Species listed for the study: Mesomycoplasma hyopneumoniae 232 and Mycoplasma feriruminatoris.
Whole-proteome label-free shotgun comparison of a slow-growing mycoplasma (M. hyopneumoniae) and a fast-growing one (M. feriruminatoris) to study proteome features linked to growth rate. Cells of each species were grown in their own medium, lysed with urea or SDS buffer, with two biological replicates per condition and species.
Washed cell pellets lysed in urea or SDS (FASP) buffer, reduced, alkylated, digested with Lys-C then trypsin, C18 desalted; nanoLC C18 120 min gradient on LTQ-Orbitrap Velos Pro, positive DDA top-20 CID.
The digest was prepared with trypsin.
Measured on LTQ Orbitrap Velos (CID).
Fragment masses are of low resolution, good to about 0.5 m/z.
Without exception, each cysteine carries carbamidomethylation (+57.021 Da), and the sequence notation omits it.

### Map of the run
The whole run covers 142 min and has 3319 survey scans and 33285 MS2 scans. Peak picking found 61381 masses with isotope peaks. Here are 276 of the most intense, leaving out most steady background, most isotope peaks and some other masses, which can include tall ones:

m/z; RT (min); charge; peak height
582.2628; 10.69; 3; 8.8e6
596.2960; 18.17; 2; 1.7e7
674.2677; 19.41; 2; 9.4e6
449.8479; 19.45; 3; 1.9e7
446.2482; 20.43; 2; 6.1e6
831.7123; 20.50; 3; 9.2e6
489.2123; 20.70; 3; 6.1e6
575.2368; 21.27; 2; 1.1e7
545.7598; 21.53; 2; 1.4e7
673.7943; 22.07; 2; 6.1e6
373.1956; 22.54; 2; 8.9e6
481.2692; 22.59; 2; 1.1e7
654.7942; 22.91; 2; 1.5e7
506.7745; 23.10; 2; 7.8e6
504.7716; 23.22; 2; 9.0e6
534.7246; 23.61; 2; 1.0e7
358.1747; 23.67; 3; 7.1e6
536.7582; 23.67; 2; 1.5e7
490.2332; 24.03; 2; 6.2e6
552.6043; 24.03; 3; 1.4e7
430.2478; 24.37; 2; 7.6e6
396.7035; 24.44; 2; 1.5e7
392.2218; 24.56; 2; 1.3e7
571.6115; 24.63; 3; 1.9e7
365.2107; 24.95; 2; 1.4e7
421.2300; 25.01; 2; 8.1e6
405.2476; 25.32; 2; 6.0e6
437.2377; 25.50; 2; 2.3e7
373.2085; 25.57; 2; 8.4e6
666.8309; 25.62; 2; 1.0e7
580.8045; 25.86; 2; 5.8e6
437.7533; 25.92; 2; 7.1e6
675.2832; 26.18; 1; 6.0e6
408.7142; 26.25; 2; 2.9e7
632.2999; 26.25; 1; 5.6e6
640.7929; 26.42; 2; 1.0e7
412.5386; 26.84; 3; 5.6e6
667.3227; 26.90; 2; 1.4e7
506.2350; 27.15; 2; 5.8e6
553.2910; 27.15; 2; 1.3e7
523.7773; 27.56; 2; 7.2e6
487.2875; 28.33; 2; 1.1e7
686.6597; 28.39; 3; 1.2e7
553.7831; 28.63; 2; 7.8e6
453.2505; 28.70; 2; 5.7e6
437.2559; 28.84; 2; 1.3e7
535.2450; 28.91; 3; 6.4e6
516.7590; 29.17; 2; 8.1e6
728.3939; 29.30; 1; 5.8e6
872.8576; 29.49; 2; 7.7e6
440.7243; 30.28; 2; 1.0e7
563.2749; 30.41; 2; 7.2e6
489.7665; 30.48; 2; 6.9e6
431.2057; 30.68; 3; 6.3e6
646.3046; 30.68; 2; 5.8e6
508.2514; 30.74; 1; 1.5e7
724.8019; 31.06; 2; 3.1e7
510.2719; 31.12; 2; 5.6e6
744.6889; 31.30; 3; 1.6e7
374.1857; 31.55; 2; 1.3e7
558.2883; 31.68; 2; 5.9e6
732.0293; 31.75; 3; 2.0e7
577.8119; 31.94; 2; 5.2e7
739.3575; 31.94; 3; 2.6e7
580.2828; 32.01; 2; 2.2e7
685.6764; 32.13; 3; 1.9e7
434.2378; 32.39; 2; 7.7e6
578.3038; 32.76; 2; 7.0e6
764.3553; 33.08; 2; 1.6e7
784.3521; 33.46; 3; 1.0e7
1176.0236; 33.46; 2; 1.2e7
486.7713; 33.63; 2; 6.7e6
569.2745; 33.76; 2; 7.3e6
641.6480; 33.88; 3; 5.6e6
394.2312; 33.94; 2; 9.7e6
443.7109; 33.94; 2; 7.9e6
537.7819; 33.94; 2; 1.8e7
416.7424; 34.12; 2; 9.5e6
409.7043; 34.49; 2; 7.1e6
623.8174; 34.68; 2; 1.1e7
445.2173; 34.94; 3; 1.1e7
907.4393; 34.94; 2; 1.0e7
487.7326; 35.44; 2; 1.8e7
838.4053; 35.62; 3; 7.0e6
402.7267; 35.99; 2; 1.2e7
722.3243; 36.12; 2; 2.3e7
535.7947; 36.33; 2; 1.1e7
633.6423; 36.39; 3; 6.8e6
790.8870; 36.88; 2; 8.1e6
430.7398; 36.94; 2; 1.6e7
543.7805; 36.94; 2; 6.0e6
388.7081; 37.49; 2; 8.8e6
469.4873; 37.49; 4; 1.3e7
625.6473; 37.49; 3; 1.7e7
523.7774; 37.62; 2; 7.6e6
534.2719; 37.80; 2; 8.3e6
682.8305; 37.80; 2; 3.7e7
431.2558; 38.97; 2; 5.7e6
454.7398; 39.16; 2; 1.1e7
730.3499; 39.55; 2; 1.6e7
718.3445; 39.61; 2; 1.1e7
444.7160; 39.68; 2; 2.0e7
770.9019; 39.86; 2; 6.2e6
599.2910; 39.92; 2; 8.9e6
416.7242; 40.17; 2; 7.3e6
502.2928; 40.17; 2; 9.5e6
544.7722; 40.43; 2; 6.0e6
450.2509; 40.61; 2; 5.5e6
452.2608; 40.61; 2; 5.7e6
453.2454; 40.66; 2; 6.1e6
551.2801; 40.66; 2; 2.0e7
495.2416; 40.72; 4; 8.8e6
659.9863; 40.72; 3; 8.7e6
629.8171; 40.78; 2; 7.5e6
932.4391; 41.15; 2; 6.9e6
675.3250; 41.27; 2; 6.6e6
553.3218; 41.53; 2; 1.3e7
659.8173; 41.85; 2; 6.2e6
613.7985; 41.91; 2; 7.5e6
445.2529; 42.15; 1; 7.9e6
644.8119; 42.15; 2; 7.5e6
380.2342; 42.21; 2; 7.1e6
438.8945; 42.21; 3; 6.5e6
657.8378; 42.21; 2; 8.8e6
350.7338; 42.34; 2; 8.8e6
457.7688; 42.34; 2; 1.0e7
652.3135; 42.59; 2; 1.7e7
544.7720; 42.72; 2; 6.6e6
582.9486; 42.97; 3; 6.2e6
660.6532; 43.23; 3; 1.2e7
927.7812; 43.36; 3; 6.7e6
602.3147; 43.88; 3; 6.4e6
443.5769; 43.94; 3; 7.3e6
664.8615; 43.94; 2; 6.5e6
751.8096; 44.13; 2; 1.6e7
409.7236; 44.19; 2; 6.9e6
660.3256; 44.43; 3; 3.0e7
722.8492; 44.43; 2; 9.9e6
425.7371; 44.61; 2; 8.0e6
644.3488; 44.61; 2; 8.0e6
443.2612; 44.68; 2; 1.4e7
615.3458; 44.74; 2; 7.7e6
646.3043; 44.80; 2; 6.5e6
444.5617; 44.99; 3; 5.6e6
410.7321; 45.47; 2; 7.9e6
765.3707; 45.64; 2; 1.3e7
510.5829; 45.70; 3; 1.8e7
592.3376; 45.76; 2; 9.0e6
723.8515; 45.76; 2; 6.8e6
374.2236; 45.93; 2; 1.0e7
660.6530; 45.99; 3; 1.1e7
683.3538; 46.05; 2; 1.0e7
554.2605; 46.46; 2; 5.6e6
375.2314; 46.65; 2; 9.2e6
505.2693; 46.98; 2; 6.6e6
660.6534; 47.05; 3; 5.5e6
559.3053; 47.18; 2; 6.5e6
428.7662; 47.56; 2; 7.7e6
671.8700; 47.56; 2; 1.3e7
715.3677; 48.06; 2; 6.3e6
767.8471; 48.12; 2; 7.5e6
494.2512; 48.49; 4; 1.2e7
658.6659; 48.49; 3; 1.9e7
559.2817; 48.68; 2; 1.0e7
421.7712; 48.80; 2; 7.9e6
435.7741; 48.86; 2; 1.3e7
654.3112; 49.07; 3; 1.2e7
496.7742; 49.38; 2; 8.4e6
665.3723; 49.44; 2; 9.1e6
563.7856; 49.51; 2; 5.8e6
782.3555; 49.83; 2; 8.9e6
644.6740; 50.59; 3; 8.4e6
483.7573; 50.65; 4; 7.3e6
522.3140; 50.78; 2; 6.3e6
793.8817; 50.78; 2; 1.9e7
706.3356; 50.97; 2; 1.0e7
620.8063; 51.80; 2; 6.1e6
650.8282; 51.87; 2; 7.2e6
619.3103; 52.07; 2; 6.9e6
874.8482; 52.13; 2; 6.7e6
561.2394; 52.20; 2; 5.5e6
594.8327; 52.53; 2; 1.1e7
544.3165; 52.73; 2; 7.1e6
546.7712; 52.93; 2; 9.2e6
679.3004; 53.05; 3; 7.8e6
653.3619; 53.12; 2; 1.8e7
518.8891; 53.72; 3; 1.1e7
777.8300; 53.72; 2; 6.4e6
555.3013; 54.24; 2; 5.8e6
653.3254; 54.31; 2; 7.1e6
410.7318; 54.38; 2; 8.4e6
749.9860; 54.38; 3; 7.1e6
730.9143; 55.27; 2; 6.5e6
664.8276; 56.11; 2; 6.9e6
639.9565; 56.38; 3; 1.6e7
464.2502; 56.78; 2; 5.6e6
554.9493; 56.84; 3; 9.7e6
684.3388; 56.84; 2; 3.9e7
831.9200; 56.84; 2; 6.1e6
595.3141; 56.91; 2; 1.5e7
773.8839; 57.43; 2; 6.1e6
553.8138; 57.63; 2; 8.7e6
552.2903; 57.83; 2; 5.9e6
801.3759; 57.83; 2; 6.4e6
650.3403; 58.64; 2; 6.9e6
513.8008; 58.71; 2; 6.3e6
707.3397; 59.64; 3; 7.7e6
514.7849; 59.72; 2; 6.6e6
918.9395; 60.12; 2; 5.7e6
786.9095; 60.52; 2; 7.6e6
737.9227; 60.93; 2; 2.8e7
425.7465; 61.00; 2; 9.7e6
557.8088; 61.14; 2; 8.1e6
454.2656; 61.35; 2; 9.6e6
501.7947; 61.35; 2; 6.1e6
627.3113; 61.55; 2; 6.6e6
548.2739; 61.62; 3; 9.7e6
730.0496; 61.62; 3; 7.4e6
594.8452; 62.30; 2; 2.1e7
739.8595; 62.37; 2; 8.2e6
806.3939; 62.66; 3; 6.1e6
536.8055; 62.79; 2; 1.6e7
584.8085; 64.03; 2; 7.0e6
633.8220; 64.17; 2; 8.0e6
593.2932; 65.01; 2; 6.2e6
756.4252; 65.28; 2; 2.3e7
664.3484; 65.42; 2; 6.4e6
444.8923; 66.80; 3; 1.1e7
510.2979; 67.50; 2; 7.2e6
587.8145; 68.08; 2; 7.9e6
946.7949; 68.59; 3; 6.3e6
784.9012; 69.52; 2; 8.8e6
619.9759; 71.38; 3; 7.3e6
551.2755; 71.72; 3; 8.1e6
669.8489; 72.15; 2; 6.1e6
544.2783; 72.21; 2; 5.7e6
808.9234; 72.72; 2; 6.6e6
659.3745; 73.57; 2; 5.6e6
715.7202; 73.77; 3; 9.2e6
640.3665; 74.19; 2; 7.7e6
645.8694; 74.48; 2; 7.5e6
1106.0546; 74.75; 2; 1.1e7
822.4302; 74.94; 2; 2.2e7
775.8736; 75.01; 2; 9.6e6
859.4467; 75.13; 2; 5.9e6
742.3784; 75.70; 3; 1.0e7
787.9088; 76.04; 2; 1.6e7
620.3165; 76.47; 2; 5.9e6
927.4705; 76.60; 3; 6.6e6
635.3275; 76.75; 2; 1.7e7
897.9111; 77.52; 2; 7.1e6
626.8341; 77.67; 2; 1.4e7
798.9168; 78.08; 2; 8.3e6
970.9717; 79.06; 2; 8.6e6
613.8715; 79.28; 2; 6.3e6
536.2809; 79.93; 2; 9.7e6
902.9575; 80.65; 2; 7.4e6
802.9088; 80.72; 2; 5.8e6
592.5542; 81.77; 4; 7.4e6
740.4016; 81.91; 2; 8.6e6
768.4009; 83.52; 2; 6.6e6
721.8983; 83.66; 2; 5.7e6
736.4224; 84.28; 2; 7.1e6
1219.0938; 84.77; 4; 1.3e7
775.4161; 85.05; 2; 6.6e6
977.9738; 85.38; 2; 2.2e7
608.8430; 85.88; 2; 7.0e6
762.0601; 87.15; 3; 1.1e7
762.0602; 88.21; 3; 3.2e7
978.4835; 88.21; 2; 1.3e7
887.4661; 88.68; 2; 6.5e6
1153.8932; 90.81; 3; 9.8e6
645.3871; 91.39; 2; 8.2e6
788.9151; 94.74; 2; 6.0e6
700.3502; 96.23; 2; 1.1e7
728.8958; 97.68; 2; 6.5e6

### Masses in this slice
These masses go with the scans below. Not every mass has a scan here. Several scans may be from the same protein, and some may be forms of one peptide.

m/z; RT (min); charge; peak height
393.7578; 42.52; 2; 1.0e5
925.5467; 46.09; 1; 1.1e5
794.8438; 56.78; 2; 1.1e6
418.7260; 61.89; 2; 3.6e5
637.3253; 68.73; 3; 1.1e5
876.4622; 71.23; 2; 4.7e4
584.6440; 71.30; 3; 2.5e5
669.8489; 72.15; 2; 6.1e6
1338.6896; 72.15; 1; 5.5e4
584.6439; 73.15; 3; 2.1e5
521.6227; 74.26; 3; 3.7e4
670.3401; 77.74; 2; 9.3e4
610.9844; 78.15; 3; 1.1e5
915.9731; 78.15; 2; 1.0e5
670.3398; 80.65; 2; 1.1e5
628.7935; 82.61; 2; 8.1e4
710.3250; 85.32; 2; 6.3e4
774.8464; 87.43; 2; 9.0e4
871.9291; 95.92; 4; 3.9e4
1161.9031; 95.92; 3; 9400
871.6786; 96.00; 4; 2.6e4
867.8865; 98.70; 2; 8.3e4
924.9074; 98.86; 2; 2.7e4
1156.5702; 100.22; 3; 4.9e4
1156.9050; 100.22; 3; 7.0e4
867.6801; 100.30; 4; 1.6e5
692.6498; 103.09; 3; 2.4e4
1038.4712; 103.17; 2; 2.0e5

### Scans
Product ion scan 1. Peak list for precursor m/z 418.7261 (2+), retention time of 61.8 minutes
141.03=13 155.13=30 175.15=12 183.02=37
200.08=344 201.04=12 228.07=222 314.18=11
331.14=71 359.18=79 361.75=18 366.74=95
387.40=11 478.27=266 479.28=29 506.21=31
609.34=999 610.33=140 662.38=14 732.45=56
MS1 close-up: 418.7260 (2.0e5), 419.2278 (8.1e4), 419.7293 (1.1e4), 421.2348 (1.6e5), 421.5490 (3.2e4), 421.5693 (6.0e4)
First choice: NIMFGVR, almost certain, 99%
Protein: transketolase (tktA, Q600M4, Mesomycoplasma hyopneumoniae)
Ion assignments:
  175.15 y1
  200.08 a2
  228.07 b2
  314.18 y3-NH3
  359.18 b3
  478.27 y4
  479.28 y4 13C
  506.21 b4
  609.34 y5
  610.33 y5 13C
  662.38 b6

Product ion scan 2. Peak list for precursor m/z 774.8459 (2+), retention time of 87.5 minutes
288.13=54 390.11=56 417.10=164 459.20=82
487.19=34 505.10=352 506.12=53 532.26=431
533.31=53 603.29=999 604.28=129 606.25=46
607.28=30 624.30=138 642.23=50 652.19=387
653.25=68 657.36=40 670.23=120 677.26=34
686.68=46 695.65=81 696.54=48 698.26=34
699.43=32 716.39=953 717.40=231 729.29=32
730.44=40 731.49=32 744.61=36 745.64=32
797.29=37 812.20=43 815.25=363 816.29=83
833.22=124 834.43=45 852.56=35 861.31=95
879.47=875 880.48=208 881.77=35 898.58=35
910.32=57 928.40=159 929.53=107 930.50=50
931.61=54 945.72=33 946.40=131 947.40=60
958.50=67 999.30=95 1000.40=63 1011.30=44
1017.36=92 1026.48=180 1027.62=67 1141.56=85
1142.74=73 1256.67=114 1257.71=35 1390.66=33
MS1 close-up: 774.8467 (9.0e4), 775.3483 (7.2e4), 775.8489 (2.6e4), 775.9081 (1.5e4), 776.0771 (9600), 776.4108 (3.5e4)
First choice: EYDDFYLADELR, almost certain, 99%
Protein: transketolase (tktA, Q600M4, Mesomycoplasma hyopneumoniae)
Ion assignments:
  288.13 y2
  390.11 b3-H2O
  417.10 y3
  505.10 b4-H2O
  532.26 y4
  533.31 y4 13C
  603.29 y5
  604.28 y5 13C
  642.23 a5
  652.19 b5-H2O
  670.23 b5
  716.39 y6
  717.40 y6 13C
  815.25 b6-H2O
  816.29 b6-H2O 13C
  833.22 b6
  879.47 y7
  880.48 y7 13C
  928.40 b7-H2O
  929.53 b7-H2O 13C
  946.40 b7
  947.40 b7 13C
  999.30 b8-H2O
  1017.36 b8
  1026.48 y8
  1027.62 y8 13C
  1141.56 y9
  1142.74 y9 13C
  1256.67 y10
  1257.71 y10 13C

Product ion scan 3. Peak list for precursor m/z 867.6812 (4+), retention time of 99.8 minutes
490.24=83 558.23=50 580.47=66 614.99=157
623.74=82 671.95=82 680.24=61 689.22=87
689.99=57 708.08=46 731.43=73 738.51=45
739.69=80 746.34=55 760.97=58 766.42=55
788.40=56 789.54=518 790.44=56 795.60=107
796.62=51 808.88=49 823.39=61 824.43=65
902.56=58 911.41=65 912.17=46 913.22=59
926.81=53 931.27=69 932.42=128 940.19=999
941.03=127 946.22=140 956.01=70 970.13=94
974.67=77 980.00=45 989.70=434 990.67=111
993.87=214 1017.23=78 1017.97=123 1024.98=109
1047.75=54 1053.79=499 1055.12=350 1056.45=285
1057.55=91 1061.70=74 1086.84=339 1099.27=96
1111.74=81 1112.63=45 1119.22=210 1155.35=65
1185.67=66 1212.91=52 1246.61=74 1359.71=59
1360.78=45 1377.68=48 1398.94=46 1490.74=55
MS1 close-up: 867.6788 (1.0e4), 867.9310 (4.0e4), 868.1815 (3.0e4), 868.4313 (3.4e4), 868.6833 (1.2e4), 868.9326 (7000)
First choice: LPVSYIFSHDSLMVGEDGPTHEPVEQLAMLR, almost certain, 99%
Protein: transketolase (tktA, Q600M4, Mesomycoplasma hyopneumoniae)
Ion assignments:
  490.24 y4
  580.47 b10²⁺
  614.99 b11-H2O²⁺
  623.74 b11²⁺
  731.43 y6
  760.97 y13²⁺
  789.54 y14²⁺
  795.60 b14²⁺
  911.41 y16²⁺
  932.42 y25³⁺
  940.19 y17²⁺
  946.22 b17²⁺
  970.13 y26³⁺
  974.67 b18²⁺
  989.70 y18²⁺
  993.87 b27³⁺
  1053.79 y28³⁺
  1055.12 y19²⁺
  1056.45 y9
  1057.55 y9 13C
  1086.84 y29³⁺
  1111.74 y20²⁺
  1119.22 y30³⁺
  1155.35 y21²⁺
  1185.67 y10
  1246.61 b11
  1359.71 b12
  1360.78 b12 13C
  1490.74 b13

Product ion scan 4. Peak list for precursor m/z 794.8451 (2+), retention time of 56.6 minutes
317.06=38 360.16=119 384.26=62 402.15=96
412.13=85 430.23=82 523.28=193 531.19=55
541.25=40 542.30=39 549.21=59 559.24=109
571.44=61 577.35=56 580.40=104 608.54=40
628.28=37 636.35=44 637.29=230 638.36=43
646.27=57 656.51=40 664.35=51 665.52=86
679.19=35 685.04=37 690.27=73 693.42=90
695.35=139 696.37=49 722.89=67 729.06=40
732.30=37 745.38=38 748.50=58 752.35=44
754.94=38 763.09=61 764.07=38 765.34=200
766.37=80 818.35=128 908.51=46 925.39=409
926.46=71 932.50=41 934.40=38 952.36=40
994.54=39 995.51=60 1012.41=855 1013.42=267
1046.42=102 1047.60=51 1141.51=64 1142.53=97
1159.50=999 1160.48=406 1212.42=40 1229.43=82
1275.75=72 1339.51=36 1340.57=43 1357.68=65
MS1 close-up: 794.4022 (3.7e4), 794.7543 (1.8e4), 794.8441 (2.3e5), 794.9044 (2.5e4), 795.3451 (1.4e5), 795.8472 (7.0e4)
First choice: GSDGIFSCQNYQGR, almost certain, 99%
Protein: transketolase (tktA, Q600M4, Mesomycoplasma hyopneumoniae)
Ion assignments:
  317.06 b4
  360.16 y3
  402.15 a5
  412.13 b5-H2O
  430.23 b5
  523.28 y4
  549.21 a6
  559.24 b6-H2O
  577.35 b6
  580.40 y9²⁺
  637.29 y5
  638.36 y5 13C
  646.27 b7-H2O
  664.35 b7
  665.52 y11²⁺
  722.89 y12²⁺
  765.34 y6
  925.39 y7
  926.46 y7 13C
  934.40 b9-H2O
  952.36 b9
  1012.41 y8
  1013.42 y8 13C
  1141.51 y9-H2O
  1142.53 y9-NH3
  1159.50 y9
  1160.48 y9 13C
  1212.42 b11-NH3
  1229.43 b11
  1339.51 b12-H2O
  1340.57 b12-NH3
  1357.68 b12

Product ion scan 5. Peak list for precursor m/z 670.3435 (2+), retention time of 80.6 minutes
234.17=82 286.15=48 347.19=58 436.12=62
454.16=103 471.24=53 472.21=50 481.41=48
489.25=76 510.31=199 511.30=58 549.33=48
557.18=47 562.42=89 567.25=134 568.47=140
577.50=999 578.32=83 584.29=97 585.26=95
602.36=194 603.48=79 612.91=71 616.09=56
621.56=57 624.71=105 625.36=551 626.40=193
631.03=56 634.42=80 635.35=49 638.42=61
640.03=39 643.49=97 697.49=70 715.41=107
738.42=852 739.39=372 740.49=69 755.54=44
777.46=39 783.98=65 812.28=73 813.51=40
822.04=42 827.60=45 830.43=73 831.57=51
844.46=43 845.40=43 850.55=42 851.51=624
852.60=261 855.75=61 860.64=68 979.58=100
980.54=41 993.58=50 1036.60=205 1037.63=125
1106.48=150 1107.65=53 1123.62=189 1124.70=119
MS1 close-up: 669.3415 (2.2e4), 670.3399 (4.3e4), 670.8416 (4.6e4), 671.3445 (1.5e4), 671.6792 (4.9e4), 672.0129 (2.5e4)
First choice: N(deam)TSGQILDYISK, almost certain, 98%
Protein: transketolase (tktA, Q600M4, Mesomycoplasma hyopneumoniae)
Ion assignments:
  234.17 y2
  286.15 b3-H2O
  347.19 y3
  471.24 b5-H2O
  489.25 b5
  510.31 y4
  511.30 y4 13C
  562.42 y10²⁺
  584.29 b6-H2O
  602.36 b6
  603.48 b6 13C
  612.91 y11²⁺
  625.36 y5
  626.40 y5 13C
  697.49 b7-H2O
  715.41 b7
  738.42 y6
  739.39 y6 13C
  830.43 b8
  851.51 y7
  852.60 y7 13C
  979.58 y8
  980.54 y8 13C
  993.58 b9
  1036.60 y9
  1037.63 y9 13C
  1106.48 b10
  1107.65 b10 13C
  1123.62 y10
  1124.70 y10 13C

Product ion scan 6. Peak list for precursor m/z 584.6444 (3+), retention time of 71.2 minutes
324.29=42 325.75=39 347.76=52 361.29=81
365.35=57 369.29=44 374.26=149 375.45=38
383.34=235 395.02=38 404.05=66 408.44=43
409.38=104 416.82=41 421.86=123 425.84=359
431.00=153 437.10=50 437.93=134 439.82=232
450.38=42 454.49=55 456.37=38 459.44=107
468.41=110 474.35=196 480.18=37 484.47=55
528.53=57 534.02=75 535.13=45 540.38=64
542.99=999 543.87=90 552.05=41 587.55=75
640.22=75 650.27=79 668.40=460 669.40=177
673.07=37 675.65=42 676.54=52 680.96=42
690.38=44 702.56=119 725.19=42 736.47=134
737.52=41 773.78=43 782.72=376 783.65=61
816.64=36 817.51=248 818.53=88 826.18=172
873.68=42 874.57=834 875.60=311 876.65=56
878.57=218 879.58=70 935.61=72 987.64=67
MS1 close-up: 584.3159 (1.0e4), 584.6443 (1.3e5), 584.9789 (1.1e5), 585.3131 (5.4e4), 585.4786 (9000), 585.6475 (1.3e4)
First choice: TSDVHGAPLGN(deam)DILTLK, almost certain, 98%
Protein: transketolase (tktA, Q600M4, Mesomycoplasma hyopneumoniae)
Ion assignments:
  361.29 y3
  374.26 b8-H2O²⁺
  383.34 b8²⁺
  409.38 y7²⁺
  431.00 b9-H2O²⁺
  437.93 y8²⁺
  439.82 b9²⁺
  456.37 y4-H2O
  459.44 b10-H2O²⁺
  468.41 b10²⁺
  474.35 y4
  540.38 b5
  542.99 y10²⁺
  587.55 y5
  668.40 b7
  669.40 b7 13C
  702.56 y6
  782.72 y15²⁺
  817.51 y7
  818.53 y7 13C
  826.18 y16²⁺
  874.57 y8
  875.60 y8 13C
  878.57 b9
  879.58 b9 13C
  935.61 b10
  987.64 y9

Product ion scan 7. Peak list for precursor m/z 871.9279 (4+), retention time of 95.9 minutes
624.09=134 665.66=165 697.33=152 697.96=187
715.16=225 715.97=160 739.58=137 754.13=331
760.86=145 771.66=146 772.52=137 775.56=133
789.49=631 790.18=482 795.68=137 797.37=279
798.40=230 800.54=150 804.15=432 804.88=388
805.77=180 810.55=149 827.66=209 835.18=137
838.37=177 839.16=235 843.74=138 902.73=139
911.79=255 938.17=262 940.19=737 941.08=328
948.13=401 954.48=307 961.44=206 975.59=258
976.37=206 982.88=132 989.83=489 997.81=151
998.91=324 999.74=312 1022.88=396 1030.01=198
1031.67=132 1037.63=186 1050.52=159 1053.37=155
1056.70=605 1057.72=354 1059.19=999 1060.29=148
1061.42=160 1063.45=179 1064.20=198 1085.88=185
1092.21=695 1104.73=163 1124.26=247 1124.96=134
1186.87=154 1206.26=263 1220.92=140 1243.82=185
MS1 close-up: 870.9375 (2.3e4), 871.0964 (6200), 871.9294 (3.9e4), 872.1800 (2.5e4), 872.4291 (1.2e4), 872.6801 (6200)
First choice: LPVSYIFSHDSLM(ox)VGEDGPTHEPVEQLAMLR via the M+1 peak, more likely than not, 80%; else LP(ox)VSYIFSHDSLMVGEDGPTHEPVEQLAMLR via the M+1 peak, less likely, 10%; else LPVSYIFSHDSLM(ox)VGEDGPTHEPVEQ(deam)LAMLR, less likely, 5%
Protein: transketolase (tktA, Q600M4, Mesomycoplasma hyopneumoniae)
Ion assignments under the best match:
  624.09 b11²⁺
  754.13 b13²⁺
  789.49 y14²⁺
  911.79 y16²⁺
  940.19 y17²⁺
  989.83 y18²⁺
  998.91 b27³⁺
  1022.88 b28³⁺
  1056.70 y9
  1057.72 y9 13C
  1059.19 y28³⁺
  1092.21 y29³⁺
  1220.92 y22²⁺

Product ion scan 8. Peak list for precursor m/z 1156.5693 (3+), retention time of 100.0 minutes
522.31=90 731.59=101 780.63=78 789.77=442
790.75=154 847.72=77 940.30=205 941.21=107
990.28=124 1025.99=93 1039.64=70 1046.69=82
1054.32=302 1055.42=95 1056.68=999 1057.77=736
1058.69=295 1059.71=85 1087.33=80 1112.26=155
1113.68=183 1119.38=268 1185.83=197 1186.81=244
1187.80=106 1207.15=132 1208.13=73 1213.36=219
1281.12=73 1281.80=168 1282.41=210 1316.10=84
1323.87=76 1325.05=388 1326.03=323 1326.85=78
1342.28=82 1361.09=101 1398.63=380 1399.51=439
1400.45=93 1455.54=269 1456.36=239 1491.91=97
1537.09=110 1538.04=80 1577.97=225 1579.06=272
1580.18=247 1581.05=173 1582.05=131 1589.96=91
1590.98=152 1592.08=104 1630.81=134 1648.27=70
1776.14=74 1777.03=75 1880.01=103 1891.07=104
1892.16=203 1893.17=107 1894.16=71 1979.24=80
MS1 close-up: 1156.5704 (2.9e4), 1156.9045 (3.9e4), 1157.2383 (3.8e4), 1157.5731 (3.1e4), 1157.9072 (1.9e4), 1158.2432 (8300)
Same neutral mass as scan 3, in a different charge state and at about the same time. The peaks in common include that scan's y6, y9, y10, y14²⁺ and y17²⁺.
First choice: LPVSYIFSHDSLMVGEDGPTHEPVEQLAMLR, highly likely, 90%
Protein: transketolase (tktA, Q600M4, Mesomycoplasma hyopneumoniae)
Ion assignments:
  731.59 y6
  780.63 y14-H2O²⁺
  789.77 y14²⁺
  940.30 y17²⁺
  1039.64 y9-NH3
  1056.68 y9
  1057.77 y9 13C
  1185.83 y10
  1281.12 y23²⁺
  1325.05 y24²⁺
  1398.63 y25²⁺
  1577.97 y14
  1579.06 y14 13C
  1589.96 b14
  1590.98 b29²⁺
  1776.14 b16
  1777.03 b16 13C
  1891.07 b17

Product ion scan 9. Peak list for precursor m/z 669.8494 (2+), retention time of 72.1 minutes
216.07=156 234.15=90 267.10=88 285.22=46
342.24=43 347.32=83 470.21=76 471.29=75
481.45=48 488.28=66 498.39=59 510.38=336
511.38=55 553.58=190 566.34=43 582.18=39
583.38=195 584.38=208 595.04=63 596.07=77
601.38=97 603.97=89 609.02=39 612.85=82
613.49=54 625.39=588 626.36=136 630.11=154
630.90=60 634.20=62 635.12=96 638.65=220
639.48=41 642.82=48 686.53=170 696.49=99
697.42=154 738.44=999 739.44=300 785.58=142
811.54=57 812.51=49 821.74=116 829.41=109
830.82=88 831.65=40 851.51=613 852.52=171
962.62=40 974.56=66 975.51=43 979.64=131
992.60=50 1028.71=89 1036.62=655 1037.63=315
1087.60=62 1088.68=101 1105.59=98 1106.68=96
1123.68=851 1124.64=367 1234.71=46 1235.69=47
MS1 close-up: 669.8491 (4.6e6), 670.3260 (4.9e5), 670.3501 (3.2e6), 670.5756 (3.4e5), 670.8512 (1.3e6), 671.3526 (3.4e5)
Against scan 5, the neutral mass is about 0.99 Da lighter. Recurring here: that scan's y4, y5, y6, y7, y8, y9, y10 and y11²⁺.
First choice: NTSGQILDYISK, almost certain, 99%
Protein: transketolase (tktA, Q600M4, Mesomycoplasma hyopneumoniae)
Ion assignments:
  216.07 b2
  234.15 y2
  285.22 b3-H2O
  342.24 b4-H2O
  347.32 y3
  470.21 b5-H2O
  481.45 y8-H2O²⁺
  488.28 b5
  510.38 y4
  511.38 y4 13C
  583.38 b6-H2O
  584.38 b6-NH3
  601.38 b6
  603.97 y11-H2O²⁺
  612.85 y11²⁺
  625.39 y5
  626.36 y5 13C
  696.49 b7-H2O
  697.42 b7-NH3
  738.44 y6
  739.44 y6 13C
  811.54 b8-H2O
  829.41 b8
  851.51 y7
  852.52 y7 13C
  962.62 y8-NH3
  974.56 b9-H2O
  979.64 y8
  992.60 b9
  1036.62 y9
  1037.63 y9 13C
  1087.60 b10-H2O
  1105.59 b10
  1123.68 y10
  1124.64 y10 13C

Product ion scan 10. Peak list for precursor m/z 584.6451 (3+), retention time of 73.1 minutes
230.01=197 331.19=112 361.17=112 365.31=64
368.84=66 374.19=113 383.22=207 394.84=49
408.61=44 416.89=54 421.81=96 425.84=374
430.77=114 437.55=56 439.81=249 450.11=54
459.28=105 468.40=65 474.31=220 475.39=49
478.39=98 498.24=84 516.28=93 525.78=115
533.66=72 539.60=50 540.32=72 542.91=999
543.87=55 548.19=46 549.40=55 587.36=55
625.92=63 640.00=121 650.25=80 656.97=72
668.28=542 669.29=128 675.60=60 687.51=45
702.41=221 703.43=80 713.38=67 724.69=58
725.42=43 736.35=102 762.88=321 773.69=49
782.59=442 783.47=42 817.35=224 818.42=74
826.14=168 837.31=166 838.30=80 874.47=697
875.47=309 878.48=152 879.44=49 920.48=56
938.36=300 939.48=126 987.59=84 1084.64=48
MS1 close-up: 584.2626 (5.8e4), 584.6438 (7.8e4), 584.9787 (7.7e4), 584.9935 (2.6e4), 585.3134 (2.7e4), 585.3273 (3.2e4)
Same precursor as scan 6, but 2 min later. Shared peaks include that scan's y5, y6, y7, y8, y9, y10²⁺, y15²⁺ and y16²⁺.
First choice: TSDVHGAPLGN(deam)DILTLK, almost certain, 98%
Protein: transketolase (tktA, Q600M4, Mesomycoplasma hyopneumoniae)
Ion assignments:
  361.17 y3
  374.19 b8-H2O²⁺
  383.22 b8²⁺
  430.77 b9-H2O²⁺
  439.81 b9²⁺
  459.28 b10-H2O²⁺
  468.40 b10²⁺
  474.31 y4
  475.39 y4 13C
  525.78 b11²⁺
  540.32 b5
  542.91 y10²⁺
  587.36 y5
  640.00 b13²⁺
  650.25 b7-H2O
  668.28 b7
  669.29 b7 13C
  675.60 y13²⁺
  702.41 y6
  703.43 y6 13C
  782.59 y15²⁺
  817.35 y7
  818.42 y7 13C
  826.14 y16²⁺
  874.47 y8
  875.47 y8 13C
  878.48 b9
  879.44 b9 13C
  987.59 y9
  1084.64 y10

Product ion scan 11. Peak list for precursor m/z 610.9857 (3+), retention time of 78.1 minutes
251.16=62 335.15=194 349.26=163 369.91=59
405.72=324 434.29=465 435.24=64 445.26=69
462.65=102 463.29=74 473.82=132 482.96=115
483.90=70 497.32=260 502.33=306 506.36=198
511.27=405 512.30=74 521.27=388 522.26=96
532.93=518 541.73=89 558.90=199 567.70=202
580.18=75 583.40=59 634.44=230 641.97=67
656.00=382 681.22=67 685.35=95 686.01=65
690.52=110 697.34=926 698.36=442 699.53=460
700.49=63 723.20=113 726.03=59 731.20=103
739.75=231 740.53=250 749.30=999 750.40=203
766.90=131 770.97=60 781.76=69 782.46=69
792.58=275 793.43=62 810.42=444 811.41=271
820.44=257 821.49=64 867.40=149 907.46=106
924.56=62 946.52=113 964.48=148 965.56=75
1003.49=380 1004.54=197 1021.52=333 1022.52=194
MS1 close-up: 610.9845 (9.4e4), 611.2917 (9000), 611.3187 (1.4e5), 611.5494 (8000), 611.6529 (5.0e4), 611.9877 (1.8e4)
First choice: HLPYWIGGSADLSVSTK, almost certain, 99%
Protein: transketolase (tktA, Q600M4, Mesomycoplasma hyopneumoniae)
Ion assignments:
  251.16 b2
  335.15 y3
  349.26 b5²⁺
  405.72 b6²⁺
  434.29 y4
  435.24 y4 13C
  445.26 y9-H2O²⁺
  462.65 b8²⁺
  473.82 y10-H2O²⁺
  482.96 y10²⁺
  497.32 b9-H2O²⁺
  506.36 b9²⁺
  511.27 b4 or y11²⁺
  521.27 y5
  522.26 y5 13C
  532.93 b10-H2O²⁺
  541.73 b10²⁺
  558.90 y12-H2O²⁺
  567.70 y12²⁺
  634.44 y6
  656.00 b12²⁺
  690.52 b13-H2O²⁺
  697.34 b5
  698.36 b5 13C
  699.53 b13²⁺
  749.30 y7 or b14²⁺
  792.58 b15²⁺
  810.42 b6
  811.41 b6 13C
  820.44 y8
  821.49 y8 13C
  867.40 b7
  907.46 y9
  924.56 b8
  946.52 y10-H2O
  964.48 y10
  965.56 y10 13C
  1021.52 y11
  1022.52 y11 13C

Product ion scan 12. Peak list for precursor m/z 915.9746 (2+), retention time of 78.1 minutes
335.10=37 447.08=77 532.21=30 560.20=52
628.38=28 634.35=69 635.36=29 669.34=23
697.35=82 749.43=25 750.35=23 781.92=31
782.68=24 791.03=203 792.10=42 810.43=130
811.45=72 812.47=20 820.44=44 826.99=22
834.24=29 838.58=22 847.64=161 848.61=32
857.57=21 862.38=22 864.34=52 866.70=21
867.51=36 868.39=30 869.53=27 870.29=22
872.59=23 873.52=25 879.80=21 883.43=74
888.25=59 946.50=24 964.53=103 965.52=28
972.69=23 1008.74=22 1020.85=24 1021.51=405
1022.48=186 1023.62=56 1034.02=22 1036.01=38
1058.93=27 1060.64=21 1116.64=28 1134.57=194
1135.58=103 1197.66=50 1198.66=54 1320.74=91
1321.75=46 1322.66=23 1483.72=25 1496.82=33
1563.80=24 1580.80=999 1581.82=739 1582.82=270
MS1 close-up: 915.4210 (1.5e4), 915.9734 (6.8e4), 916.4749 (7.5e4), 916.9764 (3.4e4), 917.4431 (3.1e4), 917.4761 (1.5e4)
Same neutral mass as scan 11, in a different charge state and at about the same time. Recurring here: scan 11's b5, b6, b7, y3, y6, y8, y10 and y11.
First choice: HLPYWIGGSADLSVSTK, almost certain, 99%
Protein: transketolase (tktA, Q600M4, Mesomycoplasma hyopneumoniae)
Ion assignments:
  335.10 y3
  634.35 y6
  635.36 y6 13C
  669.34 a5
  697.35 b5
  749.43 y7
  791.03 y15²⁺
  810.43 b6
  811.45 b6 13C
  820.44 y8
  847.64 y16²⁺
  867.51 b7
  946.50 y10-H2O
  964.53 y10
  965.52 y10 13C
  1021.51 y11
  1022.48 y11 13C
  1116.64 y12-H2O
  1134.57 y12
  1135.58 y12 13C
  1197.66 b11
  1320.74 y13
  1321.75 y13 13C
  1483.72 y14
  1496.82 b14
  1563.80 y15-NH3
  1580.80 y15
  1581.82 y15 13C

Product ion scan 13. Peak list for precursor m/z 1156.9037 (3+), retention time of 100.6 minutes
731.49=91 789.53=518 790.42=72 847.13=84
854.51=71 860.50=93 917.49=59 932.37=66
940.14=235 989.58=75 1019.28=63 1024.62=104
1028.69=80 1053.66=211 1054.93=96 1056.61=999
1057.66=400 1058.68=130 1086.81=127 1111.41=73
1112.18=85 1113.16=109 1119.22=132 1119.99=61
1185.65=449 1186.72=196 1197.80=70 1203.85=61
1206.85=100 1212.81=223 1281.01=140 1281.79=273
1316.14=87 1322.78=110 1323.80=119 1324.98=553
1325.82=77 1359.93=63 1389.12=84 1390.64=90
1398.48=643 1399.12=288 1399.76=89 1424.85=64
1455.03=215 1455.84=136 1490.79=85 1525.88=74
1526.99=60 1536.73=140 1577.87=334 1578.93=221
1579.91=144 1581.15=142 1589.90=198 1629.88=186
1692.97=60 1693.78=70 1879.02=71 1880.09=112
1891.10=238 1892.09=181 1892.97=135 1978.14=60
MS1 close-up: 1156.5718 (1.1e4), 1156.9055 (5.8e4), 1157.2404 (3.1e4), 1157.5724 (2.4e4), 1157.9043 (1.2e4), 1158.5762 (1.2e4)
First choice: LPVSYIFSHDSLMVGEDGPTHEPVEQLAMLR via the M+1 peak, almost certain, 99%
Protein: transketolase (tktA, Q600M4, Mesomycoplasma hyopneumoniae)
Ion assignments:
  731.49 y6
  789.53 y14²⁺
  847.13 y15²⁺
  854.51 y23³⁺
  860.50 y7
  940.14 y17²⁺
  989.58 y18²⁺
  1024.62 y27³⁺
  1053.66 y28³⁺
  1054.93 y19²⁺ or b29-H2O³⁺
  1056.61 y9
  1057.66 y9 13C
  1086.81 y29³⁺
  1111.41 y20²⁺
  1119.22 y30³⁺
  1185.65 y10
  1186.72 y10 13C
  1197.80 b22-H2O²⁺
  1203.85 y22-H2O²⁺
  1206.85 b22²⁺
  1212.81 y22²⁺
  1281.01 y23²⁺
  1322.78 y11
  1324.98 y24²⁺
  1359.93 b12
  1398.48 y25²⁺
  1455.03 y26²⁺
  1490.79 b13
  1536.73 y27²⁺
  1577.87 y14
  1578.93 y14 13C
  1589.90 b14
  1692.97 y15
  1693.78 y15 13C
  1879.02 y17
  1978.14 y18

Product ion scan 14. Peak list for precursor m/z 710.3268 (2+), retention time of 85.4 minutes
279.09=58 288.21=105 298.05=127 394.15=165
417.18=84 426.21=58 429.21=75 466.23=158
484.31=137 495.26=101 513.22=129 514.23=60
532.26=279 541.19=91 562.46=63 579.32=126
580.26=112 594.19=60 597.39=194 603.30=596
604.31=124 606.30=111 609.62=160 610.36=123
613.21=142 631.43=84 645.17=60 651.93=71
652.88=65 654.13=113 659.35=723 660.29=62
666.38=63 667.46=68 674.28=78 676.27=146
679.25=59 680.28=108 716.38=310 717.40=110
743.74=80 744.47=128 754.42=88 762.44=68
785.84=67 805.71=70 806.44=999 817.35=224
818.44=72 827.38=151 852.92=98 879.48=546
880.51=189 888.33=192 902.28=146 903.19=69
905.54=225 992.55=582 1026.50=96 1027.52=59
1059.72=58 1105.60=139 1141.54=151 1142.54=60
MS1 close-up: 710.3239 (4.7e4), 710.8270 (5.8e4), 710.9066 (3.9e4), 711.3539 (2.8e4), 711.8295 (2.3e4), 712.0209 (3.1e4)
Relative to scan 2, this peptide measures about 129.04 Da lighter. The peaks in common include that scan's y2, y3, y4, y5, y6, y7, y8 and y9. Moved by the same mass: scan 2's b5 to 541.19 (b4 here), b7 to 817.35 (b6 here), b8 to 888.33 (b7 here).
First choice: YDDFYLADELR, almost certain, 99%
Protein: transketolase (tktA, Q600M4, Mesomycoplasma hyopneumoniae)
Ion assignments:
  279.09 b2
  288.21 y2
  394.15 b3
  417.18 y3
  513.22 a4
  532.26 y4
  541.19 b4
  603.30 y5
  604.31 y5 13C
  676.27 a5
  716.38 y6
  717.40 y6 13C
  817.35 b6
  818.44 b6 13C
  879.48 y7
  880.51 y7 13C
  888.33 b7
  1026.50 y8
  1027.52 y8 13C
  1141.54 y9
  1142.54 y9 13C

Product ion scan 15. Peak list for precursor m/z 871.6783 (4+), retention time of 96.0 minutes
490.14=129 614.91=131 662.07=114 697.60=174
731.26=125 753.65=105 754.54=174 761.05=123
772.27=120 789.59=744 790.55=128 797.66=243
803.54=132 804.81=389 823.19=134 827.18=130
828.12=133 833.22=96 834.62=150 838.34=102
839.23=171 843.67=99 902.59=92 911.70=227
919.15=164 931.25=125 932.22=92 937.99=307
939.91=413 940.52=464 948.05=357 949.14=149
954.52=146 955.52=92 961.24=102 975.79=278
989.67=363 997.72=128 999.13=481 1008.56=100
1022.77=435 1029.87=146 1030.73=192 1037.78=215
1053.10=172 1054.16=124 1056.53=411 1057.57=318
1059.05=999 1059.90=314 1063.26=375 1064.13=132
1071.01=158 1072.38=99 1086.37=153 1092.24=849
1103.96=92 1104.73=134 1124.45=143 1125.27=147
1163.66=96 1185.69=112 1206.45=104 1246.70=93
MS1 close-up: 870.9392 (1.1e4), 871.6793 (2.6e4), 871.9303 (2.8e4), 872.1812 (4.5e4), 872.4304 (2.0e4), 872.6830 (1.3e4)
Against scan 3, the neutral mass is about 15.99 Da heavier. Recurring here: scan 3's y4, y6, y9, y10, y14²⁺, y16²⁺, y17²⁺ and y18²⁺. Shifted by that mass, divided by the ion's charge: scan 3's b14²⁺ to 803.54, b27³⁺ to 999.13, y19²⁺ to 1063.26, y25³⁺ to 937.99, y28³⁺ to 1059.05.
First choice: LPVSYIFSHDSLM(ox)VGEDGPTHEPVEQLAMLR, almost certain, 99%
Protein: transketolase (tktA, Q600M4, Mesomycoplasma hyopneumoniae)
Ion assignments:
  490.14 y4
  662.07 y11²⁺
  731.26 y6
  789.59 y14²⁺
  803.54 b14²⁺
  911.70 y16²⁺
  937.99 y25³⁺
  939.91 y17²⁺
  989.67 y18²⁺
  999.13 b27³⁺
  1022.77 b28³⁺
  1056.53 y9
  1057.57 y9 13C
  1059.05 y28³⁺
  1063.26 y19²⁺
  1092.24 y29³⁺
  1185.69 y10
  1246.70 b11

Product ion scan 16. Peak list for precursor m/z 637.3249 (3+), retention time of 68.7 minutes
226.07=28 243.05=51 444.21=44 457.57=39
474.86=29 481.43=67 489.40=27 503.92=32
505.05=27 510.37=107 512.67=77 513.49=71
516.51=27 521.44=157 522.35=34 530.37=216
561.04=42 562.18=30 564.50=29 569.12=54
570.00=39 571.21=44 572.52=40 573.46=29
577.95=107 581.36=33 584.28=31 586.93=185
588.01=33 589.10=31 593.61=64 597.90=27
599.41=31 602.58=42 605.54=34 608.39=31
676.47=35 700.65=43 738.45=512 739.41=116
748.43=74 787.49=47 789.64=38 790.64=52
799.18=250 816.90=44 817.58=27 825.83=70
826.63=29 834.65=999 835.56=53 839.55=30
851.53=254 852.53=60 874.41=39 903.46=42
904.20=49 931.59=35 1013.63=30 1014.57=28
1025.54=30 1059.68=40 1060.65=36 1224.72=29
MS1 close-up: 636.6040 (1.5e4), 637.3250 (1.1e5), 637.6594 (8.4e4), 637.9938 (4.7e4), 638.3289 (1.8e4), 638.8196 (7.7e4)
Relative to scan 5, the neutral mass is about 570.28 Da heavier. Shared peaks include scan 5's y4, y6 and y7. Moved by the same mass: scan 5's b5 to 1059.68 (b10 here).
First choice: NQATRN(deam)TSGQILDYISK, almost certain, 98%
Protein: transketolase (tktA, Q600M4, Mesomycoplasma hyopneumoniae)
Ion assignments:
  226.07 b2-NH3
  243.05 b2
  510.37 y4
  521.44 b10-H2O²⁺
  530.37 b10²⁺
  571.21 b5
  577.95 b11-H2O²⁺
  586.93 b11²⁺
  738.45 y6
  739.41 y6 13C
  748.43 y13²⁺
  787.49 b7
  799.18 y14²⁺
  834.65 y15²⁺
  851.53 y7
  852.53 y7 13C
  874.41 b8
  931.59 b9
  1059.68 b10
  1224.72 y11

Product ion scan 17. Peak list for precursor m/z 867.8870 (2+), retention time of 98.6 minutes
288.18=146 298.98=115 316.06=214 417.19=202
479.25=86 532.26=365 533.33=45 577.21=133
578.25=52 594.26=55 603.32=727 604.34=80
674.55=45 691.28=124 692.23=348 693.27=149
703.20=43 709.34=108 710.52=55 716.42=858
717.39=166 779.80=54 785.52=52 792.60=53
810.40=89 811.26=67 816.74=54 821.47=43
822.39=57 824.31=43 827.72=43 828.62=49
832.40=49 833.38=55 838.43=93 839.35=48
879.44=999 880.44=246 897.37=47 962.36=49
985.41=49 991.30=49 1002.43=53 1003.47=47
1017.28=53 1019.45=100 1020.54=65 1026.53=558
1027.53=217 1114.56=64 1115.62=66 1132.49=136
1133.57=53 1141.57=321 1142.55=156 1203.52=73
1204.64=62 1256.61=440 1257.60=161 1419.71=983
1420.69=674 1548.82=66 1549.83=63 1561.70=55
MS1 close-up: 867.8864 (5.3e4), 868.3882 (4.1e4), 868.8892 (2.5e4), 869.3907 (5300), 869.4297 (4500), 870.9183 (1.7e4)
Against scan 2, this peptide measures about 186.08 Da heavier. The peaks in common include that scan's y3, y4, y5, y6, y7, y8, y9 and y10. Shifted by that mass: that scan's b6 to 1019.45 (b7 here), b7 to 1132.49 (b8 here), b8 to 1203.52 (b9 here).
First choice: WEYDDFYLADELR, almost certain, 99%
Protein: transketolase (tktA, Q600M4, Mesomycoplasma hyopneumoniae)
Ion assignments:
  288.18 y2 or a2
  316.06 b2
  417.19 y3
  479.25 b3
  532.26 y4
  533.33 y4 13C
  577.21 b4-NH3
  578.25 b4-NH3 13C
  594.26 b4
  603.32 y5
  604.34 y5 13C
  691.28 b5-H2O
  709.34 b5
  716.42 y6
  717.39 y6 13C
  838.43 b6-H2O
  879.44 y7
  880.44 y7 13C
  991.30 a7
  1019.45 b7
  1020.54 b7 13C
  1026.53 y8
  1027.53 y8 13C
  1114.56 b8-H2O
  1132.49 b8
  1133.57 b8 13C
  1141.57 y9
  1142.55 y9 13C
  1203.52 b9
  1204.64 b9 13C
  1256.61 y10
  1257.60 y10 13C
  1419.71 y11
  1420.69 y11 13C
  1548.82 y12
  1549.83 y12 13C

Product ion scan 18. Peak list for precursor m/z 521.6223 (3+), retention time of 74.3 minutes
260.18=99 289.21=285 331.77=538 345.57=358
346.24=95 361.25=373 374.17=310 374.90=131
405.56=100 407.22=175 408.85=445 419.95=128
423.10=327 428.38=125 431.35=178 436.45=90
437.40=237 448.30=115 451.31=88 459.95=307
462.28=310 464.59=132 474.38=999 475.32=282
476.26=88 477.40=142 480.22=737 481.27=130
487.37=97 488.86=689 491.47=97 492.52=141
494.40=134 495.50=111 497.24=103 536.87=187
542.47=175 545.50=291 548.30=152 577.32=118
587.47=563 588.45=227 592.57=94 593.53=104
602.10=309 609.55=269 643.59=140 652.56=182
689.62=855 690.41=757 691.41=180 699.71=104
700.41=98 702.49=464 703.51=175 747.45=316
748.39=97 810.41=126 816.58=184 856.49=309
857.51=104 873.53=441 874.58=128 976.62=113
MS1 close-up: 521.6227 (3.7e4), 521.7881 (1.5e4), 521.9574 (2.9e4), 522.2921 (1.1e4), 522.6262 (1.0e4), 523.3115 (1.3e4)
Compared with scan 6, the neutral mass is about 189.07 Da lighter. Shared peaks include scan 6's y3, y4, y5 and y6. Moved by the same mass, divided by the ion's charge: scan 6's b8²⁺ to 289.21 (b6²⁺ here), b9²⁺ to 345.57 (b7²⁺ here), b10²⁺ to 374.17 (b8²⁺ here).
First choice: DVHGAPLGNDILTLK, almost certain, 99%
Protein: transketolase (tktA, Q600M4, Mesomycoplasma hyopneumoniae)
Ion assignments:
  260.18 y2
  289.21 b6²⁺
  345.57 b7²⁺
  361.25 y3
  374.17 b8²⁺
  408.85 y7²⁺
  431.35 b9²⁺
  437.40 y8²⁺
  462.28 b5-H2O
  474.38 y4
  475.32 y4 13C
  480.22 b5
  481.27 b5 13C
  488.86 b10²⁺
  542.47 y10²⁺
  545.50 b11²⁺
  577.32 b6
  587.47 y5
  588.45 y5 13C
  602.10 b12²⁺
  652.56 b13²⁺
  702.49 y6
  703.51 y6 13C
  747.45 b8
  748.39 b8 13C
  816.58 y7
  873.53 y8
  874.58 y8 13C

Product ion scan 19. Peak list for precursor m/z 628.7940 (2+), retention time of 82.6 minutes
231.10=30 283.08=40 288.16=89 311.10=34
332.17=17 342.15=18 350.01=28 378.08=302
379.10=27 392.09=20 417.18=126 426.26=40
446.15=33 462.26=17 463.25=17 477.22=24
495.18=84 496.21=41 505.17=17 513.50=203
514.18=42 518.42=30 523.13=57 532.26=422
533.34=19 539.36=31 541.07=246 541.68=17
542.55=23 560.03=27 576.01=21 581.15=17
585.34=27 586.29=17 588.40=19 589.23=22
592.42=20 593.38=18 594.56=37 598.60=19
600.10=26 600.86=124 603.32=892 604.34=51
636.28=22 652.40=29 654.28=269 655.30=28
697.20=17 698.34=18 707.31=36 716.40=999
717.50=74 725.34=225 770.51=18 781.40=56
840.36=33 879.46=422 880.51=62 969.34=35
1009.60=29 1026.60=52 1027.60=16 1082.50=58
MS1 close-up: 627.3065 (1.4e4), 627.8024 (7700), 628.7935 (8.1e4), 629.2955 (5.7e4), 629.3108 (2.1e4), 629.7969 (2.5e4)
Compared with scan 14, this peptide measures about 163.07 Da lighter. Recurring here: that scan's y2, y3, y4, y5, y6, y7 and y8. Shifted by that mass: scan 14's b3 to 231.10 (b2 here), b4 to 378.08 (b3 here), b6 to 654.28 (b5 here), b7 to 725.34 (b6 here).
First choice: DDFYLADELR, almost certain, 99%
Protein: transketolase (tktA, Q600M4, Mesomycoplasma hyopneumoniae)
Ion assignments:
  231.10 b2
  288.16 y2
  378.08 b3
  379.10 b3 13C
  417.18 y3
  523.13 b4-H2O
  532.26 y4
  533.34 y4 13C
  541.07 b4
  585.34 y5-H2O
  603.32 y5
  604.34 y5 13C
  636.28 b5-H2O
  654.28 b5
  655.30 b5 13C
  707.31 b6-H2O
  716.40 y6
  717.50 y6 13C
  725.34 b6
  840.36 b7
  879.46 y7
  880.51 y7 13C
  969.34 b8
  1009.60 y8-NH3
  1026.60 y8
  1027.60 y8 13C
  1082.50 b9

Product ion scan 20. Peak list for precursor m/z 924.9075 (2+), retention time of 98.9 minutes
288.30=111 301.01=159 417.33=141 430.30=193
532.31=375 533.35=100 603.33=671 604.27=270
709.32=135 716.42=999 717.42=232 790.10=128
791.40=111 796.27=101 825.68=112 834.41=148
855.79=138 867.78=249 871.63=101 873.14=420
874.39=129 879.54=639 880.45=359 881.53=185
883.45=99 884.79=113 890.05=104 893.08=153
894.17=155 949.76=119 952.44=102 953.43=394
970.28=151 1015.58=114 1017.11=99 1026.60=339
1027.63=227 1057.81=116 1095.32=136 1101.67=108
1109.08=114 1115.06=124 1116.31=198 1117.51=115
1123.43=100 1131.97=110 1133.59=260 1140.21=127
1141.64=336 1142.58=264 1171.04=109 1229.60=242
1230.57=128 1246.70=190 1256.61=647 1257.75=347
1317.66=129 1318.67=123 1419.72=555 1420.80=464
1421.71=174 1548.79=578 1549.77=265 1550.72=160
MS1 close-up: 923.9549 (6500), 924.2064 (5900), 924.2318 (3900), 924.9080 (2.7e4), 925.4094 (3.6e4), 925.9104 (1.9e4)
Relative to scan 17, the neutral mass is about 114.04 Da heavier. Shared peaks include scan 17's y5, y6, y7, y8, y9, y10, y11 and y12. Moved by the same mass: scan 17's b2 to 430.30 (b3 here), b7 to 1133.59 (b8 here), b8 to 1246.70 (b9 here), b9 to 1317.66 (b10 here).
First choice: NWEYDDFYLADELR, almost certain, 99%
Protein: transketolase (tktA, Q600M4, Mesomycoplasma hyopneumoniae)
Ion assignments:
  288.30 y2
  417.33 y3
  430.30 b3
  532.31 y4
  533.35 y4 13C
  603.33 y5
  604.27 y5 13C
  716.42 y6
  717.42 y6 13C
  879.54 y7
  880.45 y7 13C
  952.44 b7-H2O
  953.43 b7-NH3
  970.28 b7
  1026.60 y8
  1027.63 y8 13C
  1133.59 b8
  1141.64 y9
  1142.58 y9 13C
  1229.60 b9-NH3
  1230.57 b9-NH3 13C
  1246.70 b9
  1256.61 y10
  1257.75 y10 13C
  1317.66 b10
  1318.67 b10 13C
  1419.72 y11
  1420.80 y11 13C
  1548.79 y12
  1549.77 y12 13C

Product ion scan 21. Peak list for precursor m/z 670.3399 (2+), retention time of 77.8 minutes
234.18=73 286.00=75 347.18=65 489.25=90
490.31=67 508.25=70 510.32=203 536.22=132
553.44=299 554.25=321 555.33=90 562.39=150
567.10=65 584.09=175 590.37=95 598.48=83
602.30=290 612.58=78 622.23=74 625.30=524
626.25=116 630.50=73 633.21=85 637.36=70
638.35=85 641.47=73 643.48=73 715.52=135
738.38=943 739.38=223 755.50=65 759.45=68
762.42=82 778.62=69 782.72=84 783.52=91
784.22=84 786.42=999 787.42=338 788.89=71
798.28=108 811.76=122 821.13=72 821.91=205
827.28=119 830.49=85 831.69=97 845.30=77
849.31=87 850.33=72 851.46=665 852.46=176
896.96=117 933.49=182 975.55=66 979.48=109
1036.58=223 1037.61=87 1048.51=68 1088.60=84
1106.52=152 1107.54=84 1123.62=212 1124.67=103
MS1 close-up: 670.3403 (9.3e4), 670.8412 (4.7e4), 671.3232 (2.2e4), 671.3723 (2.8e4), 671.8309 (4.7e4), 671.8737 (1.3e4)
The same precursor as scan 5, but 3 min earlier. Shared peaks include that scan's y4, y5, y6, y7, y8, y9, y10 and y10²⁺.
First choice: N(deam)TSGQILDYISK, almost certain, 99%
Protein: transketolase (tktA, Q600M4, Mesomycoplasma hyopneumoniae)
Ion assignments:
  234.18 y2
  286.00 b3-H2O
  347.18 y3
  489.25 b5
  510.32 y4
  562.39 y10²⁺
  602.30 b6
  625.30 y5
  626.25 y5 13C
  738.38 y6
  739.38 y6 13C
  830.49 b8
  851.46 y7
  852.46 y7 13C
  975.55 b9-H2O
  979.48 y8
  1036.58 y9
  1037.61 y9 13C
  1088.60 b10-H2O
  1106.52 b10
  1107.54 b10 13C
  1123.62 y10
  1124.67 y10 13C

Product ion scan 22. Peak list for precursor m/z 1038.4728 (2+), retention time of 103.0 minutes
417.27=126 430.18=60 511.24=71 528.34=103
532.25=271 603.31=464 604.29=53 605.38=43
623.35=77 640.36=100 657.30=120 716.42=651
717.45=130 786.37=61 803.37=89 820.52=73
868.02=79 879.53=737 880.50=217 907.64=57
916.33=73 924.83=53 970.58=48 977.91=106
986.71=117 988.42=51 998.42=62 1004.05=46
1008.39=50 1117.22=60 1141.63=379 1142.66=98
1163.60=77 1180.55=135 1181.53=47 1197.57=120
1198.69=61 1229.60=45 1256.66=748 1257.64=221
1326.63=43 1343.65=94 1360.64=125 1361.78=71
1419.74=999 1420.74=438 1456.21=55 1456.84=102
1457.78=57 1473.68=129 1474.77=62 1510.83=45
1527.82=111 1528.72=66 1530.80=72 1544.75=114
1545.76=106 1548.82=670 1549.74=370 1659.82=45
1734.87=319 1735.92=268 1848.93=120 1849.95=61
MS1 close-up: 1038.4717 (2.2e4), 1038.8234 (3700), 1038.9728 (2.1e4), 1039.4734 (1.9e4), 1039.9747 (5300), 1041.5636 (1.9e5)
Compared with scan 20, this peptide measures about 227.13 Da heavier. The peaks in common include that scan's y4, y5, y6, y7, y9, y10, y11 and y12. Moved by the same mass: scan 20's b3 to 657.30 (b5 here), b7 to 1197.57 (b9 here), b8 to 1360.64 (b10 here), b9 to 1473.68 (b11 here), b10 to 1544.75 (b12 here).
First choice: NLNWEYDDFYLADELR, almost certain, 99%
Protein: transketolase (tktA, Q600M4, Mesomycoplasma hyopneumoniae)
Ion assignments:
  417.27 y3
  511.24 b4-NH3
  528.34 b4
  532.25 y4
  603.31 y5
  604.29 y5 13C
  640.36 b5-NH3
  657.30 b5
  716.42 y6
  717.45 y6 13C
  803.37 b6-NH3
  820.52 b6
  868.02 y13²⁺
  879.53 y7
  880.50 y7 13C
  1141.63 y9
  1142.66 y9 13C
  1180.55 b9-NH3
  1181.53 b9-NH3 13C
  1197.57 b9
  1198.69 b9 13C
  1256.66 y10
  1257.64 y10 13C
  1343.65 b10-NH3
  1360.64 b10
  1361.78 b10 13C
  1419.74 y11
  1420.74 y11 13C
  1473.68 b11
  1474.77 b11 13C
  1527.82 b12-NH3
  1528.72 b12-NH3 13C
  1530.80 y12-H2O
  1544.75 b12
  1545.76 b12 13C
  1548.82 y12
  1549.74 y12 13C
  1659.82 b13
  1734.87 y13
  1735.92 y13 13C
  1848.93 y14
  1849.95 y14 13C

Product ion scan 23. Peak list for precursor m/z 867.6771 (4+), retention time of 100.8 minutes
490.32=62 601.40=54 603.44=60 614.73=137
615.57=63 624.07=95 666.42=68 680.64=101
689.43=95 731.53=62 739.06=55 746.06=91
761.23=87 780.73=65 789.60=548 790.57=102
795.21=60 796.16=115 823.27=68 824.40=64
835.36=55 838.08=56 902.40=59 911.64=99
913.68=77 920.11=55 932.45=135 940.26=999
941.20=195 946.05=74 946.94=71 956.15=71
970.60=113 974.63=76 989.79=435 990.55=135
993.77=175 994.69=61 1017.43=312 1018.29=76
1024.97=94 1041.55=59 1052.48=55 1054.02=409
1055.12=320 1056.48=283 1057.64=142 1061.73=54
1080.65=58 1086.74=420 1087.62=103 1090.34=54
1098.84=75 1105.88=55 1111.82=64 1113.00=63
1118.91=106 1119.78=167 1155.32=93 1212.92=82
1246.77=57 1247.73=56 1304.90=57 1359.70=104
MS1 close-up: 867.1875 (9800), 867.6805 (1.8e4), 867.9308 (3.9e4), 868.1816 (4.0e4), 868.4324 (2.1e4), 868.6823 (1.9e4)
Same neutral mass as scan 8, in a different charge state. The peaks in common include scan 8's y6, y9, y14²⁺ and y17²⁺.
First choice: LPVSYIFSHDSLMVGEDGPTHEPVEQLAMLR, almost certain, 99%
Protein: transketolase (tktA, Q600M4, Mesomycoplasma hyopneumoniae)
Ion assignments:
  490.32 y4
  603.44 y5
  624.07 b11²⁺
  680.64 b12²⁺
  731.53 y6
  746.06 b13²⁺
  761.23 y13²⁺
  789.60 y14²⁺
  911.64 y16²⁺
  932.45 y25³⁺
  940.26 y17²⁺
  946.05 b17²⁺
  974.63 b18²⁺
  989.79 y18²⁺
  993.77 b27³⁺
  1017.43 b28³⁺
  1056.48 y9
  1057.64 y9 13C
  1086.74 y29³⁺
  1111.82 y20²⁺
  1118.91 y30³⁺
  1155.32 y21²⁺
  1212.92 y22²⁺
  1359.70 b12

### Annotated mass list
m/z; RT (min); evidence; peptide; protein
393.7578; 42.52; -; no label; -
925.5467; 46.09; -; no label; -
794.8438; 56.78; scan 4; GSDGIFSCQNYQGR; tktA
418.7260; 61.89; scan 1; NIMFGVR; tktA
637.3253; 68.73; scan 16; NQATRN(deam)TSGQILDYISK; tktA
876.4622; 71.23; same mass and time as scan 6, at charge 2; TSDVHGAPLGN(deam)DILTLK; tktA
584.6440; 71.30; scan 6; TSDVHGAPLGN(deam)DILTLK; tktA
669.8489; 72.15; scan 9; NTSGQILDYISK; tktA
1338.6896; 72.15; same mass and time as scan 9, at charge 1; NTSGQILDYISK; tktA
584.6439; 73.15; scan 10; TSDVHGAPLGN(deam)DILTLK; tktA
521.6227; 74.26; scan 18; DVHGAPLGNDILTLK; tktA
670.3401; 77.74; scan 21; N(deam)TSGQILDYISK; tktA
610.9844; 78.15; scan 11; HLPYWIGGSADLSVSTK; tktA
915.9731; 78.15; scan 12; HLPYWIGGSADLSVSTK; tktA
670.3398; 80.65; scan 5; N(deam)TSGQILDYISK; tktA
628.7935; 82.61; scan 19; DDFYLADELR; tktA
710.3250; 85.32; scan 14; YDDFYLADELR; tktA
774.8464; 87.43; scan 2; EYDDFYLADELR; tktA
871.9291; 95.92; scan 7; LPVSYIFSHDSLM(ox)VGEDGPTHEPVEQLAMLR via the M+1 peak (modification uncertain); tktA
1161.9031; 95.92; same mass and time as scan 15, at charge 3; LPVSYIFSHDSLM(ox)VGEDGPTHEPVEQLAMLR; tktA
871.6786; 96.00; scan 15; LPVSYIFSHDSLM(ox)VGEDGPTHEPVEQLAMLR; tktA
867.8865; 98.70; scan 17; WEYDDFYLADELR; tktA
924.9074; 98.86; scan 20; NWEYDDFYLADELR; tktA
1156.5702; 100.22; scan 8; LPVSYIFSHDSLMVGEDGPTHEPVEQLAMLR; tktA
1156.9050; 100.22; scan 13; LPVSYIFSHDSLMVGEDGPTHEPVEQLAMLR via the M+1 peak; tktA
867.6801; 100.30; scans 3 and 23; LPVSYIFSHDSLMVGEDGPTHEPVEQLAMLR; tktA
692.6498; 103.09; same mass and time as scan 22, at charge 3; NLNWEYDDFYLADELR; tktA
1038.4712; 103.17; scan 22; NLNWEYDDFYLADELR; tktA

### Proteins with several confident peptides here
- Scans 1, 2, 3, 4, 5, 6, 7, 8, 9, 10, 11, 12, 13, 14, 15, 16, 17, 18, 19, 20, 21, 22 and 23: 14 peptides of transketolase (tktA, Q600M4, Mesomycoplasma hyopneumoniae). These scans cover residues 251-267, 269-284, 329-362, 365-385 and 428-458 of its 615 residues.